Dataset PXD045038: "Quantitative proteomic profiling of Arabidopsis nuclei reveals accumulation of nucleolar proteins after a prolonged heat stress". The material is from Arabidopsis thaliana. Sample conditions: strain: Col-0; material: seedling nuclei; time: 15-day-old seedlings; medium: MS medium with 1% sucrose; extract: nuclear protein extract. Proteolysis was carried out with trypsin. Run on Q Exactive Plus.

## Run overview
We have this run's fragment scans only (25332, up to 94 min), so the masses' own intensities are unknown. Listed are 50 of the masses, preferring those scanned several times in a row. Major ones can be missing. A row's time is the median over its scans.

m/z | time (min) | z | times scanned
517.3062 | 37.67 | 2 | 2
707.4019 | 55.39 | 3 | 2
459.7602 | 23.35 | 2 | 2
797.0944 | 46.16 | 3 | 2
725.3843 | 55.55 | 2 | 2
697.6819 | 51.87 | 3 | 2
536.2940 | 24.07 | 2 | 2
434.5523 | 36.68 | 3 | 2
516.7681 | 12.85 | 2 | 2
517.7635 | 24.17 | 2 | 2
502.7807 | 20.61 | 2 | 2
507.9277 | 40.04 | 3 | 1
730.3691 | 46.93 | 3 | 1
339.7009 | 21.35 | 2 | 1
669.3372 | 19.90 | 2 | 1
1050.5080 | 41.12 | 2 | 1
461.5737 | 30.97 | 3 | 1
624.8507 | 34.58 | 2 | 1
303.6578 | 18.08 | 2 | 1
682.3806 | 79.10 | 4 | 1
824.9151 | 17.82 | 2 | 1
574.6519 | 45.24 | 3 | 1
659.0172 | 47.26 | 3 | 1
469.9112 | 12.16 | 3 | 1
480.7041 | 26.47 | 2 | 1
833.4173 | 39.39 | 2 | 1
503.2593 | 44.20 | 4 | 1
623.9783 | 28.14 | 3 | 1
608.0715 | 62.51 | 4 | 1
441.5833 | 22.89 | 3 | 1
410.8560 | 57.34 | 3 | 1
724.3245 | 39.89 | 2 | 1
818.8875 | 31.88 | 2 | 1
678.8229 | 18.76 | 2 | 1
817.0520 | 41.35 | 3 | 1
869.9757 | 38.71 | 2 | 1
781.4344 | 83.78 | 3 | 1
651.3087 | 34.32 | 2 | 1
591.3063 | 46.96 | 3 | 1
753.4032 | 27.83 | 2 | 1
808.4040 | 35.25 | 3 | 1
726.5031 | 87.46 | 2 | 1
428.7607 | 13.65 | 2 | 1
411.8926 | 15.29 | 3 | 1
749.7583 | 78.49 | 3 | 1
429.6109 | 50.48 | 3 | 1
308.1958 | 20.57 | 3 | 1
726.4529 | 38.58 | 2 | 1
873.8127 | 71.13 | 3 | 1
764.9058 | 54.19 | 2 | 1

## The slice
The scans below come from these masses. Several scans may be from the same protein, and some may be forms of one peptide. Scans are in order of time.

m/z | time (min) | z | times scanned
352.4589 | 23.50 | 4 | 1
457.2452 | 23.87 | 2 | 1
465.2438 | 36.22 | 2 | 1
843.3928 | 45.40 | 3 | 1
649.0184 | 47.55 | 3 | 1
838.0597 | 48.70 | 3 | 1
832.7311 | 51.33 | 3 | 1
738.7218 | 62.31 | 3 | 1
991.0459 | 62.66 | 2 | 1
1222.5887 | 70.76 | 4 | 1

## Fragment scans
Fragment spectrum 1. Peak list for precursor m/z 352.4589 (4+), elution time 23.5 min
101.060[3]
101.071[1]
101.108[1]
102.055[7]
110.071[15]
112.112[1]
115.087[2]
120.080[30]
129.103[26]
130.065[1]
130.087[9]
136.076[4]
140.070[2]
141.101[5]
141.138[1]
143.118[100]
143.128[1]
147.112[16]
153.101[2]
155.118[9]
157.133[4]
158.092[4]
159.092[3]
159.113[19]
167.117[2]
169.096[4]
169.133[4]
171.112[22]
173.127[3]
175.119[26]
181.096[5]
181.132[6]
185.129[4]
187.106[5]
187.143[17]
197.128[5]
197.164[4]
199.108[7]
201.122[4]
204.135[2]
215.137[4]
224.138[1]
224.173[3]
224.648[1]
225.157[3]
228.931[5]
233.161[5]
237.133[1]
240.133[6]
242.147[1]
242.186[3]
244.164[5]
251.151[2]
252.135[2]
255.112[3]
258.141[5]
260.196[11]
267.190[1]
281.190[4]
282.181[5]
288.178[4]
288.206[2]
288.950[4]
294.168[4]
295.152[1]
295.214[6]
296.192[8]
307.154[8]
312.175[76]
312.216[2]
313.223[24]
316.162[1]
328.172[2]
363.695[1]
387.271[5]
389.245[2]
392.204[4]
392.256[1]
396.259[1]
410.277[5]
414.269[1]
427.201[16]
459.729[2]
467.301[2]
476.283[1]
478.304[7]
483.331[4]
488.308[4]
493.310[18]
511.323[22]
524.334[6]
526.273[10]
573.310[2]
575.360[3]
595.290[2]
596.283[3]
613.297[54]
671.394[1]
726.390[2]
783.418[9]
Peptide candidates:
1. KLAPTIGISVDHR (99%)
Source protein: Large ribosomal subunit protein eL13x (RPL13D, Q9FF90)
Fragment ions:
101.11	a1
110.07	imm H
141.10	AP-CO internal
143.12	IG-CO internal
157.13	LA-CO internal
158.09	y1-NH3
159.11	SV-CO internal
169.10	AP internal
171.11	IG internal
173.13	IS-CO internal
175.12	y1
181.10	PT-H2O internal
185.13	LA internal
187.11	SV internal
187.14	TI-CO internal
197.13	b4-NH3++
199.11	PT internal
201.12	IS internal
215.14	TI internal
224.17	b2-H2O
225.16	b2-NH3
242.19	b2
282.18	LAP internal
294.17	y2-H2O
295.15	y2-NH3
295.21	b3-H2O
296.19	b3-NH3
307.15	y5++
312.18	y2
313.22	b3
363.70	y6++
389.25	b8-NH3++
392.20	y7++
410.28	b4
427.20	y3
483.33	a5
493.31	b5-H2O
511.32	b5
526.27	y4
595.29	y5-H2O
596.28	y5-NH3
613.30	y5
726.39	y6
783.42	y7

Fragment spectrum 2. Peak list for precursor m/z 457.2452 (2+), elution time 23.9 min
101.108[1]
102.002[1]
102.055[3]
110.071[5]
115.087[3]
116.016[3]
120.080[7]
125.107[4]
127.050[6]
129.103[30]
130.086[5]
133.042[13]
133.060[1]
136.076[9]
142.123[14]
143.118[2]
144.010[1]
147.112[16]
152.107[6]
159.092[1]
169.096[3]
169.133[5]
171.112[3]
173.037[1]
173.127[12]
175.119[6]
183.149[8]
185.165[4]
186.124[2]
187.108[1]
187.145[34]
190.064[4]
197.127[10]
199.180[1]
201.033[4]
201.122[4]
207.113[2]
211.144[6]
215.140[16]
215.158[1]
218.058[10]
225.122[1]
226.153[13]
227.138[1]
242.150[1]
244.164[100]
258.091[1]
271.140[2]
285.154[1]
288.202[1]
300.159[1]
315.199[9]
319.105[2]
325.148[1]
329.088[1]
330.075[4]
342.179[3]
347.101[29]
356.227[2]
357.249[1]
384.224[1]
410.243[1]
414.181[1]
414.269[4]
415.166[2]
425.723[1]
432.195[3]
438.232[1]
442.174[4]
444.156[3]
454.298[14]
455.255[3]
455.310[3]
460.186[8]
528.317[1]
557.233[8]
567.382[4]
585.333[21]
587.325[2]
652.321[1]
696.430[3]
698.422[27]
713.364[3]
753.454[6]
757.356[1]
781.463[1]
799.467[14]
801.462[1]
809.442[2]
Peptide candidates:
1. C(+57.02)GEIPIPK (99%)
Source protein: hypothetical protein (AT9943_LOCUS9383, A0A7G2EKA0)
Fragment ions:
101.11	imm K
102.06	imm E
129.10	y1-H2O
130.09	y1-NH3
133.04	a1
147.11	y1
190.06	a2
218.06	b2
226.15	y2-H2O
227.14	y2-NH3
244.16	y2
319.11	a3
329.09	b3-H2O
347.10	b3
357.25	y3
442.17	b4-H2O
454.30	y4
460.19	b4
557.23	b5
567.38	y5
652.32	b6-H2O
696.43	y6
753.45	y7

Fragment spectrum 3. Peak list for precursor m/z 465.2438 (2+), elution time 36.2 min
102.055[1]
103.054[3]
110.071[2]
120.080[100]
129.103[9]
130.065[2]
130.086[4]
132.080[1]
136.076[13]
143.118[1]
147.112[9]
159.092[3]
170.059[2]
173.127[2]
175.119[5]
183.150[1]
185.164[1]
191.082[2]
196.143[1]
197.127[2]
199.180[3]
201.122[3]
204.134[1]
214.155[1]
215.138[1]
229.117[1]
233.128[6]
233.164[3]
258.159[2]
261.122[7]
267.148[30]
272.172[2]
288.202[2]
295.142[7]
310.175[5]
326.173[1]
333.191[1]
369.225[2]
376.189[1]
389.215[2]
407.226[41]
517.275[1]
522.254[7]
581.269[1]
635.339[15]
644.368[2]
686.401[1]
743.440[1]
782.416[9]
Peptide candidates:
1. FFIDPYK (99%)
Source protein: Putative H/ACA ribonucleoprotein complex subunit 1-like protein 1 (At3g03920, Q8VZT0)
Fragment ions:
120.08	imm F
129.10	y1-H2O
130.09	y1-NH3
136.08	imm Y
147.11	y1
201.12	ID-CO internal
229.12	ID internal
233.13	PY-CO internal
261.12	PY internal
267.15	a2
295.14	b2
310.18	y2
389.22	y3-H2O
407.23	y3
522.25	y4
635.34	y5
782.42	y6

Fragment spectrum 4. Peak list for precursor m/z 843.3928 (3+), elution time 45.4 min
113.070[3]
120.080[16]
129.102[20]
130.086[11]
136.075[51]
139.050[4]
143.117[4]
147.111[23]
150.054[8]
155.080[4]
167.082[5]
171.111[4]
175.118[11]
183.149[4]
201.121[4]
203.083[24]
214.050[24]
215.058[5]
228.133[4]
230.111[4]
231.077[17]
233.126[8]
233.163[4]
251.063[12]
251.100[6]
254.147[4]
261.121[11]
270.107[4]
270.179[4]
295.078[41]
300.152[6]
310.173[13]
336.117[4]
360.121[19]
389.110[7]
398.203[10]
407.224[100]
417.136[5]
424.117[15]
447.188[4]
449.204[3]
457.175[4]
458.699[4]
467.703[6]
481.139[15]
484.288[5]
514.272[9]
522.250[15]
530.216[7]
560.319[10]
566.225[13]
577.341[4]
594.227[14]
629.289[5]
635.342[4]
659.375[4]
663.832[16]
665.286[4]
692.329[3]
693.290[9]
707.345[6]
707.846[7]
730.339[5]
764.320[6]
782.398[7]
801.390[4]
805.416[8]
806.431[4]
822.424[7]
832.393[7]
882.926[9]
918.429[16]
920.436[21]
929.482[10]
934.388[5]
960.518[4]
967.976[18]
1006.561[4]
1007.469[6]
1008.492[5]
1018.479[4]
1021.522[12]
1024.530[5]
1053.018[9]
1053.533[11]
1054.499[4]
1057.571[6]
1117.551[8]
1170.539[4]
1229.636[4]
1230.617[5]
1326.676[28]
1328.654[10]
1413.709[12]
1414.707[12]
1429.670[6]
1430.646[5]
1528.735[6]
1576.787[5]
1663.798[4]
Relative to scan 3, this peptide measures about 1598.68 Da heavier. Recurring here: scan 3's y1, y2, y3, y4, y5 and y6.
Peptide candidates:
1. M(+15.99)M(+15.99)EGIVATSYSPGDKFFIDPYK (99%)
Source protein: Putative H/ACA ribonucleoprotein complex subunit 1-like protein 1 (At3g03920, Q8VZT0)
Fragment ions:
120.08	imm F
129.10	y1-H2O
130.09	y1-NH3
136.08	imm Y
143.12	GI-CO internal
147.11	y1
155.08	PG internal
171.11	GI internal
231.08	b2-CH4SO
233.13	PY-CO internal
251.10	SY internal
261.12	PY internal
270.11	PGD internal
270.18	GIV internal
295.08	b2
300.15	EGI internal
310.17	y2
360.12	b3-CH4SO
398.20	PGDK internal
407.22	y3
424.12	b3
447.19	M(+15.99)EGI internal
481.14	b4
522.25	y4
566.23	a5
594.23	b5
629.29	b6-CH4SO
635.34	y5
663.83	y11++
693.29	b6
707.35	y12++
707.85	y12++ 13C
764.32	b7
782.40	y6
832.39	y14++
882.93	y15++
918.43	y16++
929.48	y7
934.39	b9-H2O
967.98	y17++
1024.53	y18++
1053.02	y19++
1057.57	y8
1117.55	y20++
1229.64	y10
1326.68	y11
1413.71	y12
1414.71	y12 13C
1576.79	y13
1663.80	y14

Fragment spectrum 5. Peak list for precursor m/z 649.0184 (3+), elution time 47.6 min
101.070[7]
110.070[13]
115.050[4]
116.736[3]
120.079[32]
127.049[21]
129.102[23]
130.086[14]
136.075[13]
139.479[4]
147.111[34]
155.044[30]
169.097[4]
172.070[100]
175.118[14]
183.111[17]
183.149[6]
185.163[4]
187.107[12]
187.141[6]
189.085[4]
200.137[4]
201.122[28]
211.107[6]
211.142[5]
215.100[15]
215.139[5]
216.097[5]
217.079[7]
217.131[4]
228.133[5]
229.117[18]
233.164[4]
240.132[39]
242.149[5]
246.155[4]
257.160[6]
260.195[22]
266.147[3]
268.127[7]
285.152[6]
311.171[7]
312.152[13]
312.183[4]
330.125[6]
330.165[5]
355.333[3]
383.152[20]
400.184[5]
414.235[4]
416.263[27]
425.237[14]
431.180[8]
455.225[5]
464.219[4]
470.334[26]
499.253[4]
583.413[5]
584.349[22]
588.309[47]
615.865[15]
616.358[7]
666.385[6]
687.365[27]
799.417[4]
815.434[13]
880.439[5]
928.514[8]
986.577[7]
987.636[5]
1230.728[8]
Peptide candidates:
1. GNIDVDTPFGAM(+15.99)KLPIIK (99%)
Source protein: hypothetical protein (AT9943_LOCUS9383, A0A7G2EKA0)
Fragment ions:
120.08	imm F
129.10	y1-H2O
130.09	y1-NH3
147.11	y1
155.04	b2-NH3
172.07	b2
187.14	y3++
257.16	a3
260.20	y2
268.13	b3-NH3
285.15	b3
330.13	DVD internal
383.15	b4-NH3
400.18	b4
470.33	y4
499.25	b5
583.41	y5
615.87	y11++
666.39	y12++
1230.73	y11

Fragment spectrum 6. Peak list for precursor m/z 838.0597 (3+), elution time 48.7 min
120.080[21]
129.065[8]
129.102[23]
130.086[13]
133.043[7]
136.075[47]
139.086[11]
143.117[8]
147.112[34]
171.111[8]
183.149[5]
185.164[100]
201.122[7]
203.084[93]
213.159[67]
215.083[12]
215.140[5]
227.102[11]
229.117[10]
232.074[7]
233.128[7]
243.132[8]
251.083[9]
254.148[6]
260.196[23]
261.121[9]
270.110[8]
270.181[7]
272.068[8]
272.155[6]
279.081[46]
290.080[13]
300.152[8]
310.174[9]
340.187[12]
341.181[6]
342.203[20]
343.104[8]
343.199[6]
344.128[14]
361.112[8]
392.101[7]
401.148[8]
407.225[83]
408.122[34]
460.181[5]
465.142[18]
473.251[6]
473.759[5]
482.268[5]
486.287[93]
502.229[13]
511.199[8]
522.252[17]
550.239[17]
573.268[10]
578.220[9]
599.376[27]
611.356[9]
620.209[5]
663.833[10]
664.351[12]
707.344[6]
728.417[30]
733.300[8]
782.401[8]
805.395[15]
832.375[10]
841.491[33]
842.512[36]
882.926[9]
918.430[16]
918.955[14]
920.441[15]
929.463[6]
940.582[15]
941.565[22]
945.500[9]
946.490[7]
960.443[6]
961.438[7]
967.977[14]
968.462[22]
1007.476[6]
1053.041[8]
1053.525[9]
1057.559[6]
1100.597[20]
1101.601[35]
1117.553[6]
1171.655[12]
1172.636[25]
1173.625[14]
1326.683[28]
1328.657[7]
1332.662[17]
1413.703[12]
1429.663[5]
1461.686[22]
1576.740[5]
Relative to scan 4, the neutral mass is about 16.00 Da lighter. Recurring here: that scan's y11++, y12, y12++, y15++, y16++, y17++, y19++ and y20++. Shifted by that mass: that scan's b2 to 279.08, b3 to 408.12, b4 to 465.14, b5 to 578.22.
Peptide candidates:
1. MM(+15.99)EGIVATSYSPGDKFFIDPYK (65%)
2. M(+15.99)MEGIVATSYSPGDKFFIDPYK (35%)
The site of the modification is ambiguous.
Source protein: Putative H/ACA ribonucleoprotein complex subunit 1-like protein 1 (At3g03920, Q8VZT0)
Fragment ions (best match):
120.08	imm F
129.10	y1-H2O
130.09	y1-NH3
136.08	imm Y
147.11	y1
215.08	b2-CH4SO
251.08	a2
270.18	GIV internal
279.08	b2
300.15	EGI internal
310.17	y2
401.15	b4-CH4SO
407.23	y3
408.12	b3
465.14	b4
522.25	y4
578.22	b5
663.83	y11++
707.34	y12++
782.40	y6
832.38	precursor-NH3+++
882.93	y15++
918.43	y16++
929.46	y7
967.98	y17++
1053.04	y19++
1057.56	y8
1117.55	y20++
1326.68	y11
1413.70	y12
1576.74	y13
Looks chimeric with: IVEC(+57.02)AC(+57.02)VIELPELK, 2+, precursor 836.94. Ions: b2 213.16, y2 260.20, y4 486.29, b4 502.23, b5 573.27, y6 728.42, b6 733.30, y7 841.49, y9 1100.60

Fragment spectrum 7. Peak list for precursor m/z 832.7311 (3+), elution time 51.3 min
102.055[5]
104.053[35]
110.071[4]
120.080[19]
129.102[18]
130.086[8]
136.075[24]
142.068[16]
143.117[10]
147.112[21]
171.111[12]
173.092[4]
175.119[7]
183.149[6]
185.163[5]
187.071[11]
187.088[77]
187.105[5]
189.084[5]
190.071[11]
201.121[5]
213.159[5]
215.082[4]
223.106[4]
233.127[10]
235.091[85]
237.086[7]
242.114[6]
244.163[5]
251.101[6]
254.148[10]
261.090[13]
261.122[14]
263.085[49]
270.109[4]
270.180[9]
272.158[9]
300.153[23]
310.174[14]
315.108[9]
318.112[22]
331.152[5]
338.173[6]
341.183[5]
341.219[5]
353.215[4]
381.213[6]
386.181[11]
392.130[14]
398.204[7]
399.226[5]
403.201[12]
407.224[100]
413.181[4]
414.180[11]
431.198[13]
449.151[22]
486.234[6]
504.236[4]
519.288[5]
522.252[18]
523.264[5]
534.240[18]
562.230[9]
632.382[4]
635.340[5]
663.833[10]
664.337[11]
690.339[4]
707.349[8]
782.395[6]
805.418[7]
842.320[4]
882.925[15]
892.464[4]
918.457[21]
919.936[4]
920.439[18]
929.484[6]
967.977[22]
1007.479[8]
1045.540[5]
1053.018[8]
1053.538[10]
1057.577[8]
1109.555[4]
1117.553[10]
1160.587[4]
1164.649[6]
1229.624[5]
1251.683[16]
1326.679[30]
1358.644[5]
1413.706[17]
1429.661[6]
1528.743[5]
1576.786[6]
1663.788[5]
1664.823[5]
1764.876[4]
Relative to scan 4, the neutral mass is about 31.99 Da lighter. Recurring here: scan 4's y12, y12++, y13, y14, y15++, y17++, y19++ and y20++. Moved by the same mass: scan 4's b2 to 263.09, b3 to 392.13, b4 to 449.15, b5 to 562.23.
Peptide candidates:
1. MMEGIVATSYSPGDKFFIDPYK (99%)
Source protein: Putative H/ACA ribonucleoprotein complex subunit 1-like protein 1 (At3g03920, Q8VZT0)
Fragment ions:
102.06	imm E
104.05	imm M
120.08	imm F
129.10	y1-H2O
130.09	y1-NH3
136.08	imm Y
143.12	GI-CO internal
147.11	y1
171.11	GI internal
173.09	AT internal
185.16	IV-CO internal
187.07	EG internal
189.08	TS internal
213.16	IV internal
223.11	SY-CO internal
233.13	PY-CO internal
235.09	a2
242.11	SPG internal
251.10	SY internal
254.15	VAT-H2O internal
261.09	ME internal
261.12	PY internal
263.09	b2
270.11	PGD internal
270.18	GIV internal
272.16	VAT internal
300.15	EGI internal
310.17	y2
318.11	MEG internal
341.22	GIVA internal
392.13	b3
398.20	PGDK internal
399.23	EGIV internal
407.22	y3
431.20	MEGI internal
449.15	b4
504.24	y4-H2O
522.25	y4
534.24	a5
562.23	b5
635.34	y5
663.83	y11++
664.34	y11++ 13C
707.35	y12++
782.40	y6
882.93	y15++
918.46	y16++
920.44	b9
929.48	y7
967.98	y17++
1053.02	y19++
1057.58	y8
1117.55	y20++
1229.62	y10
1326.68	y11
1413.71	y12
1576.79	y13
1663.79	y14
1764.88	y15

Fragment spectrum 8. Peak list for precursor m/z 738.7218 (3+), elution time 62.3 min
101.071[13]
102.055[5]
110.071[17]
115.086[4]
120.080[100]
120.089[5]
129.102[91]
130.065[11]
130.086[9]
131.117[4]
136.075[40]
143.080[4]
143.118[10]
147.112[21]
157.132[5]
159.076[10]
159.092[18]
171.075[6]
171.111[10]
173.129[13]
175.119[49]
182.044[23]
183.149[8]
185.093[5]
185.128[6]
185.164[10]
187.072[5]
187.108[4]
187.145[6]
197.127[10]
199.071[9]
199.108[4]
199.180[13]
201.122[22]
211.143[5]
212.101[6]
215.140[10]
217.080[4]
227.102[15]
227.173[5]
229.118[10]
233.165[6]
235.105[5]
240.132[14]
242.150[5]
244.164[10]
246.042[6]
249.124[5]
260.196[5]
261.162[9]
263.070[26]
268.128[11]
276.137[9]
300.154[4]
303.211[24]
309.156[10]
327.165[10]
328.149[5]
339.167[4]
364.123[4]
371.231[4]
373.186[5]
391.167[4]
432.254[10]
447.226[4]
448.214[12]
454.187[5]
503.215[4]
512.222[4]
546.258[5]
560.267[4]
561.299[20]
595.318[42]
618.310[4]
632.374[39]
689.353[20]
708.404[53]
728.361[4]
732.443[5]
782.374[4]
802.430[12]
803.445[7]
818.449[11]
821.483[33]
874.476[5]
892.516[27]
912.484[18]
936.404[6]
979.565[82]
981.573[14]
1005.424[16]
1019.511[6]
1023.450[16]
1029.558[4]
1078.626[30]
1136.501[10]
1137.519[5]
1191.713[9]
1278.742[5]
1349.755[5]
Peptide candidates:
1. DM(+15.99)KPETFASLVSAILYEKR (99%)
Source protein: Proteasome subunit beta type-3-A (PBC1, Q9XI05) (or a close relative)
Fragment ions:
102.06	imm E
120.08	imm F
136.08	imm Y
157.13	AI-CO internal
159.08	AS internal
173.13	SL-CO internal
175.12	y1
185.13	AI internal
187.11	VS internal
199.07	b2-CH4SO
199.11	PE-CO internal
199.18	IL-CO internal
201.12	SL internal
227.10	PE internal
227.17	IL internal
249.12	TF internal
263.07	b2
276.14	M(+15.99)K internal
303.21	y2
327.17	b3-CH4SO
328.15	PET internal
371.23	ASLV internal
391.17	b3
432.25	y3
503.22	b9-H2O++
512.22	b9++
546.26	PETFA internal
595.32	y4
618.31	b11++
708.40	y5
821.48	y6
892.52	y7
912.48	y16++
936.40	b8
979.57	y8
1005.42	b9-H2O
1023.45	b9
1078.63	y9
1191.71	y10
1278.74	y11
1349.76	y12

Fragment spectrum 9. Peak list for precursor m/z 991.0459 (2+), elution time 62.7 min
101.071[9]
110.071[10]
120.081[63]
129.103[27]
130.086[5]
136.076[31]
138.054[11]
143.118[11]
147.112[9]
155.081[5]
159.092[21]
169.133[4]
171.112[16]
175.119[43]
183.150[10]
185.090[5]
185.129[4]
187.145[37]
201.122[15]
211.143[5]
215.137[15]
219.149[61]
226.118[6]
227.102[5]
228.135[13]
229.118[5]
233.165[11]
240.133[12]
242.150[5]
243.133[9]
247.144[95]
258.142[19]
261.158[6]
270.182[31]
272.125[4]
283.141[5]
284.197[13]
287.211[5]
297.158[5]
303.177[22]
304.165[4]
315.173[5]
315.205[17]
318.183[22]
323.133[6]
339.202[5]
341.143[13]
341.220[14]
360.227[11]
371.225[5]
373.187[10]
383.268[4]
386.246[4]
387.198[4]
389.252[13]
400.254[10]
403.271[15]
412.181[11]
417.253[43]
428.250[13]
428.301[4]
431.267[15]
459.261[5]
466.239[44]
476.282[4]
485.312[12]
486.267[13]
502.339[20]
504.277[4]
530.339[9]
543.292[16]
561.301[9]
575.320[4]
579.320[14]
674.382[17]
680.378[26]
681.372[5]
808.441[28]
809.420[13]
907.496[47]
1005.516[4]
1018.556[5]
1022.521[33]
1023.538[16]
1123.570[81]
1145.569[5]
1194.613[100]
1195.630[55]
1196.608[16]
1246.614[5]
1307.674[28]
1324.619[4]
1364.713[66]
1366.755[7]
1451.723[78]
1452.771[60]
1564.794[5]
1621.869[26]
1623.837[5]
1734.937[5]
Peptide candidates:
1. VFIGLSGLATDVQTLYQR (99%)
Source protein: Proteasome subunit beta type-3-A (PBC1, Q9XI05)
Fragment ions:
101.07	imm Q
120.08	imm F
136.08	imm Y
143.12	IG-CO internal
171.11	IG internal
175.12	y1
185.13	LA internal
187.15	TL-CO internal
201.12	LS internal
215.14	TL internal
219.15	a2
228.14	VQ internal
233.17	FI-CO internal
240.13	GLS-H2O internal
242.15	GLA internal
247.14	b2
258.14	GLS internal
261.16	FI internal
284.20	IGL internal
303.18	y2
318.18	FIG internal
360.23	b3
371.23	IGLS internal
389.25	a4
417.25	b4
431.27	FIGL internal
466.24	y3
502.34	a5
530.34	b5
579.32	y4
674.38	b7
680.38	y5
808.44	y6
907.50	y7
1005.52	y8-NH3
1022.52	y8
1123.57	y9
1194.61	y10
1307.67	y11
1364.71	y12
1451.72	y13
1621.87	y15
1734.94	y16

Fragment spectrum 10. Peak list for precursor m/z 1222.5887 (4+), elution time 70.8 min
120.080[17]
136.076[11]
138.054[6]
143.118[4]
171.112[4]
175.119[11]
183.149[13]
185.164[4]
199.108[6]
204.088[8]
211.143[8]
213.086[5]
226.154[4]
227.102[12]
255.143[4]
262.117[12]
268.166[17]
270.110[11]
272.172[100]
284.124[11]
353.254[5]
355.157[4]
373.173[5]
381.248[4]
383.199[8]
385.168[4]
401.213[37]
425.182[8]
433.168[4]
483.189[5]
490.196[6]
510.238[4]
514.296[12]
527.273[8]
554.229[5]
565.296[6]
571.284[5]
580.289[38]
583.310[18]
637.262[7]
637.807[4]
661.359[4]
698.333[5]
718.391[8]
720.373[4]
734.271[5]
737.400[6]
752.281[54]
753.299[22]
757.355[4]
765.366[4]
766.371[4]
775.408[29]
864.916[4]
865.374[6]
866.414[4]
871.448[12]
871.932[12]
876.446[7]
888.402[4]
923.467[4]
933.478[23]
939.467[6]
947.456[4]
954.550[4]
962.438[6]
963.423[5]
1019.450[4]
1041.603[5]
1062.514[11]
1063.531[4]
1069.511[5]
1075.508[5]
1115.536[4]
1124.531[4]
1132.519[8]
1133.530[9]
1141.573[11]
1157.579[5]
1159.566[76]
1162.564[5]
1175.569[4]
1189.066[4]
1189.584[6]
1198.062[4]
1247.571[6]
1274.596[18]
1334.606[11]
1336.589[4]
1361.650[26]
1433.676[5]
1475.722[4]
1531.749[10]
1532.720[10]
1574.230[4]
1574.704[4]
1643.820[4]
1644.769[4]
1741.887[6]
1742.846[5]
Peptide candidates: none found

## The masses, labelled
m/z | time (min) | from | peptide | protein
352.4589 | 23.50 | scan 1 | KLAPTIGISVDHR | RPL13D
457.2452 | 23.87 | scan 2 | C(+57.02)GEIPIPK | hypothetical protein (A0A7G2EKA0)
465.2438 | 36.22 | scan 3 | FFIDPYK | At3g03920
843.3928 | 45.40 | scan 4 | M(+15.99)M(+15.99)EGIVATSYSPGDKFFIDPYK | At3g03920
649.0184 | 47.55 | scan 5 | GNIDVDTPFGAM(+15.99)KLPIIK | hypothetical protein (A0A7G2EKA0)
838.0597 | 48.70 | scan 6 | MM(+15.99)EGIVATSYSPGDKFFIDPYK (site uncertain) | At3g03920
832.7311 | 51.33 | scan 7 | MMEGIVATSYSPGDKFFIDPYK | At3g03920
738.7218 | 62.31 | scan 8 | DM(+15.99)KPETFASLVSAILYEKR | PBC1 (or a close relative)
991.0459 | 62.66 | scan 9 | VFIGLSGLATDVQTLYQR | PBC1
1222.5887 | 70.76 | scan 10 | not assigned | -

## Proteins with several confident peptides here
- Scans 2 and 5: 2 peptides of hypothetical protein (AT9943_LOCUS9383, A0A7G2EKA0). These scans cover residues 183-190 and 290-307 of its 335 residues.
- Scans 3, 4, 6 and 7: 2 peptides of Putative H/ACA ribonucleoprotein complex subunit 1-like protein 1 (At3g03920, Q8VZT0). These scans cover residues 115-136 of its 202 residues.
- Scans 8 and 9: 2 peptides of Proteasome subunit beta type-3-A (PBC1, Q9XI05). These scans cover residues 49-66 and 81-99 of its 204 residues. 1 of the peptides could also come from a close relative.